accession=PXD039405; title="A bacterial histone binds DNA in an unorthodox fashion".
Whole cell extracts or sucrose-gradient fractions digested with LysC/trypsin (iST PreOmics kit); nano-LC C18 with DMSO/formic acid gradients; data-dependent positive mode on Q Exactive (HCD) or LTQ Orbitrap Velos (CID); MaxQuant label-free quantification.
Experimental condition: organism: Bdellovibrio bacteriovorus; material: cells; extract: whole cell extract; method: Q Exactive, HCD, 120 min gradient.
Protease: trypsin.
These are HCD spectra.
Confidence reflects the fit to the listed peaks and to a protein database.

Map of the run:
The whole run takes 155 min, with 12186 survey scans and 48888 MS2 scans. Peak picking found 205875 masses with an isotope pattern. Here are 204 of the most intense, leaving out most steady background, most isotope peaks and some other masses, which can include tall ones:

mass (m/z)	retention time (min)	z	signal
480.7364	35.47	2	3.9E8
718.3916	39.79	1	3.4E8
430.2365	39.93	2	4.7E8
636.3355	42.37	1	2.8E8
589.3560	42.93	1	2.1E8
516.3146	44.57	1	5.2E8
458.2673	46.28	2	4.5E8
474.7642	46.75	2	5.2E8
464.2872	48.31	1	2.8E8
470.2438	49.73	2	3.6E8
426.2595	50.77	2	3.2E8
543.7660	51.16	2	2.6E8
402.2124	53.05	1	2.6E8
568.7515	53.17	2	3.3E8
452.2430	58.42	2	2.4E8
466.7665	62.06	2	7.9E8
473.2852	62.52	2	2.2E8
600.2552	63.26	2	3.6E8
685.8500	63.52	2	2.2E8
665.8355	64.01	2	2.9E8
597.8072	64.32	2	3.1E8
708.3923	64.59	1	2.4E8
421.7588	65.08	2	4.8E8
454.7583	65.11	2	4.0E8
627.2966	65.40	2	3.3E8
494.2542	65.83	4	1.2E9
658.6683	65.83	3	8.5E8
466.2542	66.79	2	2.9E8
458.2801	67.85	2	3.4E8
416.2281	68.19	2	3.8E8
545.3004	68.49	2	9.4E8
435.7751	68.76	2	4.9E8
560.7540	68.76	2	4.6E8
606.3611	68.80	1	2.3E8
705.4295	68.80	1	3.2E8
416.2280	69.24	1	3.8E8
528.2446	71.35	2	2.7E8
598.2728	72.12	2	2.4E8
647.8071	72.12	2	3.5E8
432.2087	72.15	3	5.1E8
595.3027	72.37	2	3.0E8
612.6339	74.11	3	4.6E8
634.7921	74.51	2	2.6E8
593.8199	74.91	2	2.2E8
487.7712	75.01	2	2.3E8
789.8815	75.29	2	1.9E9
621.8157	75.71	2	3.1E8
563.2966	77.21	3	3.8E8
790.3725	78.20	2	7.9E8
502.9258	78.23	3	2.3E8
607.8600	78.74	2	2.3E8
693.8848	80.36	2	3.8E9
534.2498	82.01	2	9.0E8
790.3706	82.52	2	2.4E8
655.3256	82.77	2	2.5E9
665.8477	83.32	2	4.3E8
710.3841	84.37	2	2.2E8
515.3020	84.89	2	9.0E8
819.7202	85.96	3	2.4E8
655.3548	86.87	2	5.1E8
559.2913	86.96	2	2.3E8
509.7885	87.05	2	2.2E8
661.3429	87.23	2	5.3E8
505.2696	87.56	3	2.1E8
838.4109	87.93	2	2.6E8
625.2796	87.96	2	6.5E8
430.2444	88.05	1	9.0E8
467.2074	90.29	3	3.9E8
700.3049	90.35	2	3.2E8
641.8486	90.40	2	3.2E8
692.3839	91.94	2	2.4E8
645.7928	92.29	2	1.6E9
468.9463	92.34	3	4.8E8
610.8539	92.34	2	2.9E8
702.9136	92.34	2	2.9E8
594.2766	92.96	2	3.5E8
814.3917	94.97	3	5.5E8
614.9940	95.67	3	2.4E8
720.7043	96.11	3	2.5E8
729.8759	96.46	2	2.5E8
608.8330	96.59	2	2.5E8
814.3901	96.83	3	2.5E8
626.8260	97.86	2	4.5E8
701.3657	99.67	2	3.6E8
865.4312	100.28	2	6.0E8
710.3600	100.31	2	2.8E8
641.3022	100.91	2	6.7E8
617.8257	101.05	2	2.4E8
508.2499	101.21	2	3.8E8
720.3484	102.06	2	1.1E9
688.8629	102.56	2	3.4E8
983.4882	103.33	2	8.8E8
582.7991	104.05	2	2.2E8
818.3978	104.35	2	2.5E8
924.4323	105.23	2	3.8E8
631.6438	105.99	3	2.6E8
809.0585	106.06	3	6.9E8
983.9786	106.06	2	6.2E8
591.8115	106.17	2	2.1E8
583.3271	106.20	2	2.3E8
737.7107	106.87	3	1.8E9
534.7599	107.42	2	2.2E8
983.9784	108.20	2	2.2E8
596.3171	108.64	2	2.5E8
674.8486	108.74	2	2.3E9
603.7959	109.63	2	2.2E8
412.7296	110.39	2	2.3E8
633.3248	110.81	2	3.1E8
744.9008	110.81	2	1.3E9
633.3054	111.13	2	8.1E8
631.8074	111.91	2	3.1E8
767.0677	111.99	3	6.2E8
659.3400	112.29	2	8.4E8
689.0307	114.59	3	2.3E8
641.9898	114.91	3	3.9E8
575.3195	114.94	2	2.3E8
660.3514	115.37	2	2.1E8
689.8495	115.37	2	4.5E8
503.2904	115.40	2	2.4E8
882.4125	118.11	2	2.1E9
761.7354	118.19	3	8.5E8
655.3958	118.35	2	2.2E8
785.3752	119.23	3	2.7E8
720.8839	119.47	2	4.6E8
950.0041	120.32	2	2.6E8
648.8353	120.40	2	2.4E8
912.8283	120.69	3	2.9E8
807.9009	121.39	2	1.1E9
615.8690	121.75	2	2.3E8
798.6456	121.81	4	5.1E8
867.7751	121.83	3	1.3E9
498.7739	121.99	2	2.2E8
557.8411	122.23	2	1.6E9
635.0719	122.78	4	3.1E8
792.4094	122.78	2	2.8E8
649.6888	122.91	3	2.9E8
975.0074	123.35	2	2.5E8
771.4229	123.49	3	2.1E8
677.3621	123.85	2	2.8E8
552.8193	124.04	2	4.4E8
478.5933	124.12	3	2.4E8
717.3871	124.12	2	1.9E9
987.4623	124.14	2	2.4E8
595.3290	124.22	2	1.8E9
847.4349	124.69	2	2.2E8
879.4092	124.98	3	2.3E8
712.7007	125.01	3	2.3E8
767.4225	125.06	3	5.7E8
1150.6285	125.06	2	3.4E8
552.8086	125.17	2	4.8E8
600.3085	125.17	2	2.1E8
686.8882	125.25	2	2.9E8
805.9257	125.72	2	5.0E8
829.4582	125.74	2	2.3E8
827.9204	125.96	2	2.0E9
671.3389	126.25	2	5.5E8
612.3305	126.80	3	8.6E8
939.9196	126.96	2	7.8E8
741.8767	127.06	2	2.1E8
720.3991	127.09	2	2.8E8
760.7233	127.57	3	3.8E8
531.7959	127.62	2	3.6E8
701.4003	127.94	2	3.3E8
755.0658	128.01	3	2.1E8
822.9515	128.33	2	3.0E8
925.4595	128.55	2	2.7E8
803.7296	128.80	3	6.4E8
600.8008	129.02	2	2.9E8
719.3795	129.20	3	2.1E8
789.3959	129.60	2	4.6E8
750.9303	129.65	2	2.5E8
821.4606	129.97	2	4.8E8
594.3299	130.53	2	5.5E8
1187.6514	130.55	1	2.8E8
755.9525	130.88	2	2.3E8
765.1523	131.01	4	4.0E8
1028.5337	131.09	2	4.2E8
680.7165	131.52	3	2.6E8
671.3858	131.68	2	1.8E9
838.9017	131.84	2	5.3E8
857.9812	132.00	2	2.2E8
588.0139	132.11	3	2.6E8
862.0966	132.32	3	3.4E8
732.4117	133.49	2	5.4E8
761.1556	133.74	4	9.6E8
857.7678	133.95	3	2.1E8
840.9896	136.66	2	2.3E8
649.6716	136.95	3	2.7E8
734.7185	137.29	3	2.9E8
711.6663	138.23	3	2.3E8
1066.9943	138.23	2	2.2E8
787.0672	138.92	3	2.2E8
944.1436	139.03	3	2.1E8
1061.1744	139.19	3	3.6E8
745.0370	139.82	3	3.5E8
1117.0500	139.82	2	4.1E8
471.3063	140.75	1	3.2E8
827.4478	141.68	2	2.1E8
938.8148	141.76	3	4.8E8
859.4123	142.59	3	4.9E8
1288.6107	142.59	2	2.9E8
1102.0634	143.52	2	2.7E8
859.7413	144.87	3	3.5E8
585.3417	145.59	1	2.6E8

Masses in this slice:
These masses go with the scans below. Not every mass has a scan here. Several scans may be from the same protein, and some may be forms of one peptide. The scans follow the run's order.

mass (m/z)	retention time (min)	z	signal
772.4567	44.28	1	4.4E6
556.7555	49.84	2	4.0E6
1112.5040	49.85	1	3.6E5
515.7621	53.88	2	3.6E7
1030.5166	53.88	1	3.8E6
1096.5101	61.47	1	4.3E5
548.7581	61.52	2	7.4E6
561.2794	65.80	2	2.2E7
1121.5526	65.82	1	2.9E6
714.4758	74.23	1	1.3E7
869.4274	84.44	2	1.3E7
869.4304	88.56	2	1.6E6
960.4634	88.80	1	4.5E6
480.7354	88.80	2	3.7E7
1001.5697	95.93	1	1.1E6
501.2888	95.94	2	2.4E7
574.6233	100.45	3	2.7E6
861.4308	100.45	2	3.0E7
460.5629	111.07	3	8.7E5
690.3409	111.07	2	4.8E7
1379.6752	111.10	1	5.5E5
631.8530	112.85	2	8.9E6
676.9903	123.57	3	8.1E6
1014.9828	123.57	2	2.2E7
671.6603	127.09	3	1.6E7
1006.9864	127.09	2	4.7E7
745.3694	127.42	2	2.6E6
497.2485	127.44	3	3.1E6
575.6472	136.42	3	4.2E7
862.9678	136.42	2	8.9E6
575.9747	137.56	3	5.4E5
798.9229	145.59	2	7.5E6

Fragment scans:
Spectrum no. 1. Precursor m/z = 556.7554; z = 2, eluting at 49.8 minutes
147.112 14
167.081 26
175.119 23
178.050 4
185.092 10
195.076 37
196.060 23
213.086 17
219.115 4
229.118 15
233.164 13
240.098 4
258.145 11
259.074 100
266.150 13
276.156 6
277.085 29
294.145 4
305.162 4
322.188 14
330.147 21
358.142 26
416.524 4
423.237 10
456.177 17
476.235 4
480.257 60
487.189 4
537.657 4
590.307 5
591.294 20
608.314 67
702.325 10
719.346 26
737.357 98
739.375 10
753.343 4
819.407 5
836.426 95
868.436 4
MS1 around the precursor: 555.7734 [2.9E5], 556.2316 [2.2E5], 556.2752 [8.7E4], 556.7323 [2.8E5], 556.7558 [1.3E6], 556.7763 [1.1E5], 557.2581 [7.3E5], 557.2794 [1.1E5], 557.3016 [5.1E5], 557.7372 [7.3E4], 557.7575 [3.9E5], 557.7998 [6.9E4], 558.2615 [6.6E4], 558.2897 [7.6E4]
Suggested sequence: EM(+15.99)VEQGTFR
P(correct): 99%
From: Nitrogen fixation specific regulatory protein NifA (nifA, Q6MRD2)
Peaks accounted for: [(175.119, "y1"), (322.188, "y2"), (423.237, "y3"), (480.257, "y4"), (608.314, "y5"), (737.357, "y6"), (836.426, "y7"), (277.085, "b2"), (305.162, "y2-NH3"), (590.307, "y5-H2O"), (591.294, "y5-NH3"), (719.346, "y6-H2O"), (819.407, "y7-NH3"), (213.086, "b2-CH4SO"), (259.074, "b2-H2O"), (358.142, "b3-H2O"), (487.189, "b4-H2O"), (229.118, "int. VE")]

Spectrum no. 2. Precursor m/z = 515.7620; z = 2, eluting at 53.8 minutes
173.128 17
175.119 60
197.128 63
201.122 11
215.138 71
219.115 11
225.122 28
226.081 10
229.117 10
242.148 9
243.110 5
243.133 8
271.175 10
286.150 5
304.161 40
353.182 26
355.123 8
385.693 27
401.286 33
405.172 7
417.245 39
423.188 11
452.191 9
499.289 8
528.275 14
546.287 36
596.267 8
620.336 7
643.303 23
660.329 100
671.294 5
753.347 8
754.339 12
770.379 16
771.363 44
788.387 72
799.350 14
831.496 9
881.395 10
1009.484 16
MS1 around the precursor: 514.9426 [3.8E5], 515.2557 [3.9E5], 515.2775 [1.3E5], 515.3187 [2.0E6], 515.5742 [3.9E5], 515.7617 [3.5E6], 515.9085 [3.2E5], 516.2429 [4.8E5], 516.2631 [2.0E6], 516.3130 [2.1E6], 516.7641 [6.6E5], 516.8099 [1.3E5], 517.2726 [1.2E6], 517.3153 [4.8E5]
Suggested sequence: ELQNEIER
P(correct): 99%
From: Nitrogen fixation specific regulatory protein NifA (nifA, Q6MRD2)
Peaks accounted for: [(175.119, "y1"), (304.161, "y2"), (417.245, "y3"), (546.287, "y4"), (660.329, "y5"), (788.387, "y6"), (243.133, "b2"), (286.150, "y2-H2O"), (528.275, "y4-H2O"), (643.303, "y5-NH3"), (770.379, "y6-H2O"), (771.363, "y6-NH3"), (385.693, "y6-H2O 2+"), (225.122, "b2-H2O"), (353.182, "b3-H2O"), (596.267, "b5-H2O"), (215.138, "a2"), (242.148, "int. LQ"), (243.110, "int. QN")]

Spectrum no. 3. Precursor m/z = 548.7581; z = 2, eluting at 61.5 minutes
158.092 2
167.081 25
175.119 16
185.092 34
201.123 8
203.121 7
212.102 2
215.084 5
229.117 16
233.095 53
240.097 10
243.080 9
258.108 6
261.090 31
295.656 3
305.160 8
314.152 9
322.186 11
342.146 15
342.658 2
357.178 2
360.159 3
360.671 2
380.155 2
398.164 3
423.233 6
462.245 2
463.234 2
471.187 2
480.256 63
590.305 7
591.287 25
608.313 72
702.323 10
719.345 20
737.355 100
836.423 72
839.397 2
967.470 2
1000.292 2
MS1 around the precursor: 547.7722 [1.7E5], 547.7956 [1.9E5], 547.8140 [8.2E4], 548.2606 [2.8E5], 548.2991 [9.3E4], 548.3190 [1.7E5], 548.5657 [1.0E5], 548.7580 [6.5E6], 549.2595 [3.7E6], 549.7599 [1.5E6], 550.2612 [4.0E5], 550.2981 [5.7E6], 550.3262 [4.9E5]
Relative to scan 1, the neutral mass is about 15.99 Da lighter. Recurring here: scan 1's y1, y2, y3, y4, y5, y6 and y7. Moved by the same mass: that scan's b2 to 261.090.
Suggested sequence: EMVEQGTFR
P(correct): 99%
From: Nitrogen fixation specific regulatory protein NifA (nifA, Q6MRD2)
Peaks accounted for: [(175.119, "y1"), (322.186, "y2"), (423.233, "y3"), (480.256, "y4"), (608.313, "y5"), (737.355, "y6"), (836.423, "y7"), (967.470, "y8"), (261.090, "b2"), (360.159, "b3"), (158.092, "y1-NH3"), (305.160, "y2-NH3"), (462.245, "y4-H2O"), (463.234, "y4-NH3"), (590.305, "y5-H2O"), (591.287, "y5-NH3"), (295.656, "y5-H2O 2+"), (719.345, "y6-H2O"), (360.671, "y6-NH3 2+"), (243.080, "b2-H2O"), (342.146, "b3-H2O"), (471.187, "b4-H2O"), (233.095, "a2"), (201.123, "int. VE-CO"), (229.117, "int. VE"), (240.097, "int. EQ-H2O"), (258.108, "int. EQ"), (357.178, "int. VEQ")]

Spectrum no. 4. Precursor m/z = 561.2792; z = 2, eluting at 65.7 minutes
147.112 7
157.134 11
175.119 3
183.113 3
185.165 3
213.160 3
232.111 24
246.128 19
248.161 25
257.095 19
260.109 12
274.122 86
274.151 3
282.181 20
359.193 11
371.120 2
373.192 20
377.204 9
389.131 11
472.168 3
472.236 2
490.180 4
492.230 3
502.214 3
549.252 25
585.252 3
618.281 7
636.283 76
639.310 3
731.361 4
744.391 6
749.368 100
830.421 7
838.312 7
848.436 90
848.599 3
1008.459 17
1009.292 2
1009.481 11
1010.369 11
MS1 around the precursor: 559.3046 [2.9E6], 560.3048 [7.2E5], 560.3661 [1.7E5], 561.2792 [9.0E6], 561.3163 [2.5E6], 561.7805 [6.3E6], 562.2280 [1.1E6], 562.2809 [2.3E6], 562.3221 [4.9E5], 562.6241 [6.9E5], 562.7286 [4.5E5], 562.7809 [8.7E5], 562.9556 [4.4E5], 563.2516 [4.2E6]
Suggested sequence: LC(+57.02)VLSGDETK
P(correct): 99%
From: Nitrogen fixation specific regulatory protein NifA (nifA, Q6MRD2)
Peaks accounted for: [(147.112, "y1"), (248.161, "y2"), (377.204, "y3"), (492.230, "y4"), (549.252, "y5"), (636.283, "y6"), (749.368, "y7"), (848.436, "y8"), (1008.459, "y9"), (274.122, "b2"), (373.192, "b3"), (359.193, "y3-H2O"), (731.361, "y7-H2O"), (830.421, "y8-H2O"), (246.128, "a2"), (185.165, "int. VL-CO"), (213.160, "int. VL"), (389.131, "int. SGDE")]

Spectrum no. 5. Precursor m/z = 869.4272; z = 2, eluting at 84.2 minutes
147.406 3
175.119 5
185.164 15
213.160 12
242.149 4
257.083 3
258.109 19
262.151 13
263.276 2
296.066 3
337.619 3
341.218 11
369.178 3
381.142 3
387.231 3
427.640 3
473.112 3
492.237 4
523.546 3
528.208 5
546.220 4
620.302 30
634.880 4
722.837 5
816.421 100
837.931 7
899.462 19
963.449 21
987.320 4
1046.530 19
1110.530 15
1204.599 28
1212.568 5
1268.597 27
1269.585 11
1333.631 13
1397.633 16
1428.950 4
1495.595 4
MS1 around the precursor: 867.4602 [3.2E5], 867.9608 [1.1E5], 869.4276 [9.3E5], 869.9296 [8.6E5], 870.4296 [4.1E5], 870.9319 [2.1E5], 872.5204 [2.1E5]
Suggested sequence: VLQEGTFM(+15.99)PVGATESR
P(correct): 99%
From: Nitrogen fixation specific regulatory protein NifA (nifA, Q6MRD2)
Peaks accounted for: [(175.119, "y1"), (262.151, "y2"), (492.237, "y4"), (620.302, "y6"), (816.421, "y8"), (963.449, "y9"), (1110.530, "y10"), (1268.597, "y12"), (1397.633, "y13"), (213.160, "b2"), (341.218, "b3"), (899.462, "y9-CH4SO"), (1046.530, "y10-CH4SO"), (1204.599, "y12-CH4SO"), (1333.631, "y13-CH4SO"), (185.164, "a2"), (242.149, "int. LQ"), (258.109, "int. QE")]

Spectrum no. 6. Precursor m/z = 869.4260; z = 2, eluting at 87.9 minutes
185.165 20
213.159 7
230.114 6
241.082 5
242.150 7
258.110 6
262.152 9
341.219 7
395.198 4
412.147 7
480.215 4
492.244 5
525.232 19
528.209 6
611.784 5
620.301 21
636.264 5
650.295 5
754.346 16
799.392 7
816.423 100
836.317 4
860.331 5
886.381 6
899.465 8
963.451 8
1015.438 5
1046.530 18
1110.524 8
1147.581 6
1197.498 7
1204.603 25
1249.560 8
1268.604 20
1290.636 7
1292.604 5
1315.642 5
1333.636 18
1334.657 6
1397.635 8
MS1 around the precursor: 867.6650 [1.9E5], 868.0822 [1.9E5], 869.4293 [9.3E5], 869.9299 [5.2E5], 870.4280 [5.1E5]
The same precursor as scan 5, but 4 min later. Recurring here: that scan's y2, y4, y6, y8, y9, y10, y12 and y13.
Suggested sequence: VLQEGTFM(+15.99)PVGATESR
P(correct): 99%
From: Nitrogen fixation specific regulatory protein NifA (nifA, Q6MRD2)
Peaks accounted for: [(262.152, "y2"), (492.244, "y4"), (620.301, "y6"), (816.423, "y8"), (963.451, "y9"), (1110.524, "y10"), (1268.604, "y12"), (1397.635, "y13"), (213.159, "b2"), (341.219, "b3"), (799.392, "y8-NH3"), (899.465, "y9-CH4SO"), (1046.530, "y10-CH4SO"), (1147.581, "y11-CH4SO"), (1204.603, "y12-CH4SO"), (1333.636, "y13-CH4SO"), (754.346, "y14-H2O 2+"), (185.165, "a2"), (230.114, "int. GAT"), (242.150, "int. LQ"), (258.110, "int. QE")]

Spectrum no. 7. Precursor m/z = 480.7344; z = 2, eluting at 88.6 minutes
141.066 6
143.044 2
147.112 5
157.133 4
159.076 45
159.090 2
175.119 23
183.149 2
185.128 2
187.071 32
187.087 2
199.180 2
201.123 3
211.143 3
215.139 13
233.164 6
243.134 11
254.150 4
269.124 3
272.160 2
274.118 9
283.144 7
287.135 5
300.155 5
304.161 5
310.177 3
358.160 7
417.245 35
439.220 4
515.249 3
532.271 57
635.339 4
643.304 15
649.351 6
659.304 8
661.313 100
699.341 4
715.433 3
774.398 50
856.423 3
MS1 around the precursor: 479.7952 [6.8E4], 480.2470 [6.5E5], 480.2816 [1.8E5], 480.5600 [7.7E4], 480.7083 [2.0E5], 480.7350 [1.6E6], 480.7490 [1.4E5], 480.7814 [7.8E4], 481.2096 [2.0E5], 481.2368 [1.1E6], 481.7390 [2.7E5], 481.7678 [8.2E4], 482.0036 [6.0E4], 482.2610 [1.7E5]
Suggested sequence: DALEDLER
P(correct): 99%
From: Nitrogen fixation specific regulatory protein NifA (nifA, Q6MRD2)
Peaks accounted for: [(175.119, "y1"), (304.161, "y2"), (417.245, "y3"), (532.271, "y4"), (661.313, "y5"), (774.398, "y6"), (187.071, "b2"), (300.155, "b3"), (287.135, "y2-NH3"), (515.249, "y4-NH3"), (643.304, "y5-H2O"), (159.076, "a2"), (272.160, "a3"), (157.133, "int. AL-CO"), (185.128, "int. AL"), (215.139, "int. LE-CO"), (243.134, "int. LE"), (358.160, "int. LED")]

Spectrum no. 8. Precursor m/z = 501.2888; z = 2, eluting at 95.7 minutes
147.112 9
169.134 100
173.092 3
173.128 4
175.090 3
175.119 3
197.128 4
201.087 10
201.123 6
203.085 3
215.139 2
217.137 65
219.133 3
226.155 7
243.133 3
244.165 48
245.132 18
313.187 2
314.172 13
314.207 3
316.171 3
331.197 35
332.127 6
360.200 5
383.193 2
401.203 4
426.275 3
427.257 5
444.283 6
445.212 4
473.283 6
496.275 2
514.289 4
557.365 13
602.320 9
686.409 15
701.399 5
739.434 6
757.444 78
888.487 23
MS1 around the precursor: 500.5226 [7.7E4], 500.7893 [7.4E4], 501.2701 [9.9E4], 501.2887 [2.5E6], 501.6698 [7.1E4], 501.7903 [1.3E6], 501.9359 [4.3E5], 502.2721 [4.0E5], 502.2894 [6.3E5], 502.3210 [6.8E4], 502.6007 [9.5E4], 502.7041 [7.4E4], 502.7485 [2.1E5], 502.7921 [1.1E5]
Suggested sequence: LMAELLSPK
P(correct): 99%
From: Nitrogen fixation specific regulatory protein NifA (nifA, Q6MRD2)
Peaks accounted for: [(147.112, "y1"), (244.165, "y2"), (331.197, "y3"), (444.283, "y4"), (557.365, "y5"), (686.409, "y6"), (757.444, "y7"), (888.487, "y8"), (245.132, "b2"), (316.171, "b3"), (445.212, "b4"), (226.155, "y2-H2O"), (313.187, "y3-H2O"), (314.172, "y3-NH3"), (426.275, "y4-H2O"), (427.257, "y4-NH3"), (739.434, "y7-H2O"), (217.137, "a2"), (173.092, "int. AE-CO"), (173.128, "int. LS-CO"), (175.090, "int. MA-CO"), (201.087, "int. AE"), (201.123, "int. LS"), (203.085, "int. MA"), (215.139, "int. EL-CO"), (243.133, "int. EL"), (314.207, "int. LLS"), (332.127, "int. MAE")]

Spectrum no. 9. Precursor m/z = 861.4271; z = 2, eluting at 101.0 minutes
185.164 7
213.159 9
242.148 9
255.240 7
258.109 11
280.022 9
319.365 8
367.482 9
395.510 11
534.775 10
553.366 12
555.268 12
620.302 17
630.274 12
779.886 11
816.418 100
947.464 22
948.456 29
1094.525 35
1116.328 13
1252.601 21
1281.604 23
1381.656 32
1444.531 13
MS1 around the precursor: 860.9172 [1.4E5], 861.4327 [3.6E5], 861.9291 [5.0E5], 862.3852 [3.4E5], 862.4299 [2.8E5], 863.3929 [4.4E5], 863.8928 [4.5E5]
Relative to scan 6, this peptide measures about 16.00 Da lighter. Recurring here: scan 6's b2, y6 and y8. Moved by the same mass: that scan's y9 to 947.464, y10 to 1094.525, y12 to 1252.601, y13 to 1381.656.
Suggested sequence: VLQEGTFMPVGATESR
P(correct): 90%
From: Nitrogen fixation specific regulatory protein NifA (nifA, Q6MRD2)
Peaks accounted for: [(620.302, "y6"), (816.418, "y8"), (947.464, "y9"), (1094.525, "y10"), (1252.601, "y12"), (1381.656, "y13"), (213.159, "b2"), (185.164, "a2"), (242.148, "int. LQ"), (258.109, "int. QE")]

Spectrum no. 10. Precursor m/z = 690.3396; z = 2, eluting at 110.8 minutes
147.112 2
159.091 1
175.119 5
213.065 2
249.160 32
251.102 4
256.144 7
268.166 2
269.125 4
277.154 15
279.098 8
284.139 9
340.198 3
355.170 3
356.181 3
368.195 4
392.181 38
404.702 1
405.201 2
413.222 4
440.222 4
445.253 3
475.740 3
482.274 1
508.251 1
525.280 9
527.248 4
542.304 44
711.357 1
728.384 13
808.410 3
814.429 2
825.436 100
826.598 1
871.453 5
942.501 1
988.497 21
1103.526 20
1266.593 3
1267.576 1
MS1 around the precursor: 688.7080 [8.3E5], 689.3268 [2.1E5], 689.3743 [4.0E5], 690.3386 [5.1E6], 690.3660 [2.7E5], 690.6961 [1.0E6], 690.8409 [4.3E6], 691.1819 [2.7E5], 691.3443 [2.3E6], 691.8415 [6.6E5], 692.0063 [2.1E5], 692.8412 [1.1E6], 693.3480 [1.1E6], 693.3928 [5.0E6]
Suggested sequence: LYDYPWPGNVR
P(correct): 99%
From: Nitrogen fixation specific regulatory protein NifA (nifA, Q6MRD2)
Peaks accounted for: [(175.119, "y1"), (445.253, "y4"), (542.304, "y5"), (728.384, "y6"), (825.436, "y7"), (413.222, "y7 2+"), (988.497, "y8"), (1103.526, "y9"), (1266.593, "y10"), (277.154, "b2"), (392.181, "b3"), (525.280, "y5-NH3"), (711.357, "y6-NH3"), (356.181, "y6-NH3 2+"), (808.410, "y7-NH3"), (249.160, "a2"), (251.102, "int. YD-CO"), (256.144, "int. PW-CO"), (269.125, "int. PGN"), (279.098, "int. YD"), (284.139, "int. PW"), (368.195, "int. PGNV"), (159.091, "Imm-W")]

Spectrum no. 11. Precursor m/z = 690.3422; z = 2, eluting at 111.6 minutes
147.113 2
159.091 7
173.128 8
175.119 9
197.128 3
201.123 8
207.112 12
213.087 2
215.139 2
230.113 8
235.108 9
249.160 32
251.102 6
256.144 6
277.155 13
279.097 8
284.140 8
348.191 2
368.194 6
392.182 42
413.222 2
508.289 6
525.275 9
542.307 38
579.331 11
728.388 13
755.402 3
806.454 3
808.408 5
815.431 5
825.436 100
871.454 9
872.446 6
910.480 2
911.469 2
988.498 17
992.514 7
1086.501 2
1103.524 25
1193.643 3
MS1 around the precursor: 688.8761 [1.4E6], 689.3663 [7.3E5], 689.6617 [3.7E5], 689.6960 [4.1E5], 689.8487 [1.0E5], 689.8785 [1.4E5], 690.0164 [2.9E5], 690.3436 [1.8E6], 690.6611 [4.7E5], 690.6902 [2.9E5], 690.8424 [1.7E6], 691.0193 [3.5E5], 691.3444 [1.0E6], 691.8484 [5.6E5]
The same precursor as scan 10. Shared peaks include that scan's b3, y1, y5, y6, y7, y7 2+, y8 and y9.
Suggested sequence: LYDYPWPGNVR
P(correct): 99%
From: Nitrogen fixation specific regulatory protein NifA (nifA, Q6MRD2)
Peaks accounted for: [(175.119, "y1"), (542.307, "y5"), (728.388, "y6"), (825.436, "y7"), (413.222, "y7 2+"), (988.498, "y8"), (1103.524, "y9"), (277.155, "b2"), (392.182, "b3"), (525.275, "y5-NH3"), (808.408, "y7-NH3"), (1086.501, "y9-NH3"), (249.160, "a2"), (251.102, "int. YD-CO"), (256.144, "int. PW-CO"), (279.097, "int. YD"), (284.140, "int. PW"), (368.194, "int. PGNV"), (159.091, "Imm-W")]

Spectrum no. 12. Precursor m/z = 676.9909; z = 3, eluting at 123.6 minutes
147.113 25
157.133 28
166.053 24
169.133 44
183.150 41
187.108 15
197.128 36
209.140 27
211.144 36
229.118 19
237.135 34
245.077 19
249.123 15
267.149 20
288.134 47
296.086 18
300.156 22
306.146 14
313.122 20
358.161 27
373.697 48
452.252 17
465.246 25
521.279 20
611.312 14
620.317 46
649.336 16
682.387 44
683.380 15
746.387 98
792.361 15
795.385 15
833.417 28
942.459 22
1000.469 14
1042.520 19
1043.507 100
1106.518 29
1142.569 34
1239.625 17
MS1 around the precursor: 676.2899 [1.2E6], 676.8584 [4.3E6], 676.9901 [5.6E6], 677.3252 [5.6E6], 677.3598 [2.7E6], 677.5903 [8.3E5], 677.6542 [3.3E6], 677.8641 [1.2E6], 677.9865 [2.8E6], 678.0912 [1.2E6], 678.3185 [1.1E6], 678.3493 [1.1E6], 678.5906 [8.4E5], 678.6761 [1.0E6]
Suggested sequence: GTFFLDEIGDTSPQM(+15.99)QVK
P(correct): 90%
From: Nitrogen fixation specific regulatory protein NifA (nifA, Q6MRD2)
Peaks accounted for: [(147.113, "y1"), (521.279, "y4"), (649.336, "y5"), (746.387, "y6"), (373.697, "y6 2+"), (833.417, "y7"), (1106.518, "y10"), (306.146, "b3"), (682.387, "y6-CH4SO"), (1042.520, "y10-CH4SO"), (288.134, "b3-H2O"), (792.361, "b7-H2O"), (300.156, "int. EIG"), (358.161, "int. LDE")]

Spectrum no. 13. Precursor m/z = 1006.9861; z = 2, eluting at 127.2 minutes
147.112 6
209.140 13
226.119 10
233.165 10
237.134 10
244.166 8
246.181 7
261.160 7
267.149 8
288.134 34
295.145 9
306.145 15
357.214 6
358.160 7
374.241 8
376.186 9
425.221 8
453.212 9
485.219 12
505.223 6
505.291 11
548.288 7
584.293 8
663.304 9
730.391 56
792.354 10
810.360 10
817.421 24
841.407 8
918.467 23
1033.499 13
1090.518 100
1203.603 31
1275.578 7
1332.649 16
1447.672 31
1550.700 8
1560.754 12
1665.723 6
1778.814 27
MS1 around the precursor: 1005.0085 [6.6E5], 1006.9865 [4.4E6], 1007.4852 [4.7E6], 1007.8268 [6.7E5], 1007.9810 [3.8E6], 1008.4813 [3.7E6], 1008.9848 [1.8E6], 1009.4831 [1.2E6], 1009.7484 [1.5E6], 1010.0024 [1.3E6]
Compared with scan 12, the neutral mass is about 15.99 Da lighter. Shared peaks include that scan's b3 and y1. Moved by the same mass: scan 12's y6 to 730.391, y7 to 817.421, y10 to 1090.518.
Suggested sequence: GTFFLDEIGDTSPQMQVK
P(correct): 99%
From: Nitrogen fixation specific regulatory protein NifA (nifA, Q6MRD2)
Peaks accounted for: [(147.112, "y1"), (246.181, "y2"), (374.241, "y3"), (730.391, "y6"), (817.421, "y7"), (918.467, "y8"), (1033.499, "y9"), (1090.518, "y10"), (1203.603, "y11"), (1332.649, "y12"), (1447.672, "y13"), (1560.754, "y14"), (306.145, "b3"), (453.212, "b4"), (810.360, "b7"), (357.214, "y3-NH3"), (288.134, "b3-H2O"), (548.288, "b5-H2O"), (792.354, "b7-H2O"), (425.221, "a4"), (226.119, "int. PQ"), (233.165, "int. FL-CO"), (261.160, "int. FL"), (267.149, "int. FF-CO"), (295.145, "int. FF"), (358.160, "int. LDE"), (376.186, "int. FLD"), (485.219, "int. PQMQ")]

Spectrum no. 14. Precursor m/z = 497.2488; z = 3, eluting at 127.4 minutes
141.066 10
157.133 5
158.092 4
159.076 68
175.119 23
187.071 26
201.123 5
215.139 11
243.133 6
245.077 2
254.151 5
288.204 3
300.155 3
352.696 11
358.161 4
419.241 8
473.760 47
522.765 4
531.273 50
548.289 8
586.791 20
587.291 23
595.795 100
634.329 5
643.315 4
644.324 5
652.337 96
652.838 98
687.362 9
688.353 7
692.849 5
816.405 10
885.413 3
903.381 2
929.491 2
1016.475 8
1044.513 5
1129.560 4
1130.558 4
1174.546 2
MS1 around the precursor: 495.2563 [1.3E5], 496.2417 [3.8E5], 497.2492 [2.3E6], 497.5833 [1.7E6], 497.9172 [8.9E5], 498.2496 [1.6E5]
Relative to scan 7, this peptide measures about 529.27 Da heavier. Shared peaks include scan 7's b2, b3 and y1.
Suggested sequence: DALEDLEREMIR
P(correct): 99%
From: Nitrogen fixation specific regulatory protein NifA (nifA, Q6MRD2)
Peaks accounted for: [(175.119, "y1"), (288.204, "y2"), (419.241, "y3"), (548.289, "y4"), (352.696, "y5 2+"), (473.760, "y7 2+"), (531.273, "y8 2+"), (595.795, "y9 2+"), (652.337, "y10 2+"), (187.071, "b2"), (300.155, "b3"), (158.092, "y1-NH3"), (687.362, "y5-NH3"), (816.405, "y6-NH3"), (929.491, "y7-NH3"), (1044.513, "y8-NH3"), (522.765, "y8-NH3 2+"), (586.791, "y9-H2O 2+"), (159.076, "a2"), (215.139, "int. LE-CO"), (243.133, "int. LE"), (245.077, "int. ED"), (358.161, "int. LED"), (587.291, "y9-H2O 2+ isotope"), (652.838, "y10 2+ isotope")]

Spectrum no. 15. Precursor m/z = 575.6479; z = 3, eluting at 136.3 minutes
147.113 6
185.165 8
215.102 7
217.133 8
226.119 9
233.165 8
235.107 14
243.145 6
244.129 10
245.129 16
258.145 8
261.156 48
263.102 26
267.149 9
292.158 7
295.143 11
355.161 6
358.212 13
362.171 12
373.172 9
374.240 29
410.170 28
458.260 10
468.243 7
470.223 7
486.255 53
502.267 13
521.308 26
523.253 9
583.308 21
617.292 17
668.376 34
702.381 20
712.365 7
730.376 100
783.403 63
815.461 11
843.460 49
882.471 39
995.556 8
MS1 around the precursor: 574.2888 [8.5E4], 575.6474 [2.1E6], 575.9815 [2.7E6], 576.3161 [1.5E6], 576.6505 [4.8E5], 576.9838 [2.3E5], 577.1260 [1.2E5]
Suggested sequence: KEDIPFLVDFFLNK
P(correct): 99%
From: Nitrogen fixation specific regulatory protein NifA (nifA, Q6MRD2)
Peaks accounted for: [(147.113, "y1"), (261.156, "y2"), (374.240, "y3"), (521.308, "y4"), (668.376, "y5"), (783.403, "y6"), (882.471, "y7"), (995.556, "y8"), (258.145, "b2"), (373.172, "b3"), (486.255, "b4"), (583.308, "b5"), (292.158, "b5 2+"), (730.376, "b6"), (843.460, "b7"), (243.145, "y2-H2O"), (244.129, "y2-NH3"), (355.161, "b3-H2O"), (468.243, "b4-H2O"), (712.365, "b6-H2O"), (458.260, "a4"), (702.381, "a6"), (815.461, "a7"), (215.102, "int. VD"), (217.133, "int. PF-CO"), (235.107, "int. DF-CO"), (245.129, "int. PF"), (263.102, "int. DF"), (267.149, "int. FF-CO"), (295.143, "int. FF"), (358.212, "int. IPF"), (362.171, "int. VDF"), (410.170, "int. DFF"), (523.253, "int. DFFL")]

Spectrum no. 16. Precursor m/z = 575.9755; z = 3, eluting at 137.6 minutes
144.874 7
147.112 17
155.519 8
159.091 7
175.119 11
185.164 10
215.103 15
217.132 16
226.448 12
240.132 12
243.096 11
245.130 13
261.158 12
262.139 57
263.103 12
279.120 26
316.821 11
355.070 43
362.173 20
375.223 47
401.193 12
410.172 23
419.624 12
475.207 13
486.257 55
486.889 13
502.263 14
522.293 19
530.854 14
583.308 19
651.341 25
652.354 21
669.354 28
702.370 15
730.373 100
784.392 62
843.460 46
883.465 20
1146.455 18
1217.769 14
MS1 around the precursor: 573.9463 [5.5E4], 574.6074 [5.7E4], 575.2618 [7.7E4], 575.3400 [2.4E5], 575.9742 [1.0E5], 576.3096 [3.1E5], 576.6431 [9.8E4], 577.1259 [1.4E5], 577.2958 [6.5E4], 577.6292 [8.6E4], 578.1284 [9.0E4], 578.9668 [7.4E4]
Against scan 15, the neutral mass is about 0.98 Da heavier. Shared peaks include scan 15's b4, b5, b6, b7 and y1. Shifted by that mass: scan 15's y2 to 262.139, y3 to 375.223, y4 to 522.293, y5 to 669.354, y6 to 784.392.
Suggested sequence: KEDIPFLVDFFLN(+0.98)K
P(correct): 98%
From: Nitrogen fixation specific regulatory protein NifA (nifA, Q6MRD2)
Peaks accounted for: [(147.112, "y1"), (262.139, "y2"), (375.223, "y3"), (522.293, "y4"), (669.354, "y5"), (784.392, "y6"), (883.465, "y7"), (486.257, "b4"), (583.308, "b5"), (730.373, "b6"), (843.460, "b7"), (240.132, "b2-H2O"), (215.103, "int. VD"), (217.132, "int. PF-CO"), (245.130, "int. PF"), (261.158, "int. FL"), (263.103, "int. DF"), (362.173, "int. VDF"), (410.172, "int. DFF")]

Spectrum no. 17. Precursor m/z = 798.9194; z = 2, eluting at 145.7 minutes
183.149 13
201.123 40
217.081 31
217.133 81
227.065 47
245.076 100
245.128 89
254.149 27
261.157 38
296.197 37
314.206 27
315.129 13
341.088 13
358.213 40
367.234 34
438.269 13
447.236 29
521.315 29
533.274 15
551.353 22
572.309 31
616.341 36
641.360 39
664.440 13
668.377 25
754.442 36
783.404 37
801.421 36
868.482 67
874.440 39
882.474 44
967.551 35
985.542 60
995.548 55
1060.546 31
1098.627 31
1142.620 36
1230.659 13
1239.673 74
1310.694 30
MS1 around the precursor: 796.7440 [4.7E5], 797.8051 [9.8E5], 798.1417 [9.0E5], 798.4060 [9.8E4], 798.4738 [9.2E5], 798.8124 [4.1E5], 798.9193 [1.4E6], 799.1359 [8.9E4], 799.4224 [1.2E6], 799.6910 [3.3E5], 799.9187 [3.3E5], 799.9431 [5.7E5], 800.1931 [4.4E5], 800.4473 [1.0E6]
Against scan 15, the neutral mass is about 128.10 Da lighter. Recurring here: scan 15's y2, y4, y5, y6, y7 and y8. Shifted by that mass: scan 15's b3 to 245.076 (b2 here).
Suggested sequence: EDIPFLVDFFLNK
P(correct): 99%
From: Nitrogen fixation specific regulatory protein NifA (nifA, Q6MRD2)
Peaks accounted for: [(261.157, "y2"), (521.315, "y4"), (668.377, "y5"), (783.404, "y6"), (882.474, "y7"), (995.548, "y8"), (1142.620, "y9"), (1239.673, "y10"), (245.076, "b2"), (227.065, "b2-H2O"), (217.081, "a2"), (358.213, "int. IPF"), (572.309, "int. PFLVD")]

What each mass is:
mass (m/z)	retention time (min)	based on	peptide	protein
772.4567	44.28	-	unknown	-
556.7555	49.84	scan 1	EM(+15.99)VEQGTFR	nifA
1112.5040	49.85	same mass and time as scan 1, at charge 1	EM(+15.99)VEQGTFR	nifA
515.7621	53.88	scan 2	ELQNEIER	nifA
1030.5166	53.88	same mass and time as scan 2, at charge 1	ELQNEIER	nifA
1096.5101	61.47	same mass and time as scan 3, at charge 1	EMVEQGTFR	nifA
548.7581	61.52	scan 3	EMVEQGTFR	nifA
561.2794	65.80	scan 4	LC(+57.02)VLSGDETK	nifA
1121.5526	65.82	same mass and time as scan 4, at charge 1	LC(+57.02)VLSGDETK	nifA
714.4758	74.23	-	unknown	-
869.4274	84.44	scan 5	VLQEGTFM(+15.99)PVGATESR	nifA
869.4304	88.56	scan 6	VLQEGTFM(+15.99)PVGATESR	nifA
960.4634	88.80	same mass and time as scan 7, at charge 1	DALEDLER	nifA
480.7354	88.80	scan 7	DALEDLER	nifA
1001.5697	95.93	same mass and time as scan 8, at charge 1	LMAELLSPK	nifA
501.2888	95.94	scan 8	LMAELLSPK	nifA
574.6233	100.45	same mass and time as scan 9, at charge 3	VLQEGTFMPVGATESR	nifA
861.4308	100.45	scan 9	VLQEGTFMPVGATESR	nifA
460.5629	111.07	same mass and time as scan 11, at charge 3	LYDYPWPGNVR	nifA
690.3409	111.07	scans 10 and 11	LYDYPWPGNVR	nifA
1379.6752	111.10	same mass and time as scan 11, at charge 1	LYDYPWPGNVR	nifA
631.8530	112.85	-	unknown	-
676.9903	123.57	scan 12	GTFFLDEIGDTSPQM(+15.99)QVK	nifA
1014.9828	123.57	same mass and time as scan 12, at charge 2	GTFFLDEIGDTSPQM(+15.99)QVK	nifA
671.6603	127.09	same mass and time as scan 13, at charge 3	GTFFLDEIGDTSPQMQVK	nifA
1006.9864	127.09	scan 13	GTFFLDEIGDTSPQMQVK	nifA
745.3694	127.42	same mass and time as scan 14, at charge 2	DALEDLEREMIR	nifA
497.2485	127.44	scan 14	DALEDLEREMIR	nifA
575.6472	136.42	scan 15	KEDIPFLVDFFLNK	nifA
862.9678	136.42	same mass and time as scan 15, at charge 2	KEDIPFLVDFFLNK	nifA
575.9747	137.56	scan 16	KEDIPFLVDFFLN(+0.98)K	nifA
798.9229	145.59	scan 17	EDIPFLVDFFLNK	nifA

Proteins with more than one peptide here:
- Scans 1, 2, 3, 4, 5, 6, 7, 8, 9, 10, 11, 12, 13, 14, 15, 16 and 17: 11 peptides of Nitrogen fixation specific regulatory protein NifA (nifA, Q6MRD2). These scans cover residues 312-329, 333-348, 364-372, 393-406, 426-463 and 484-495 of its 535 residues.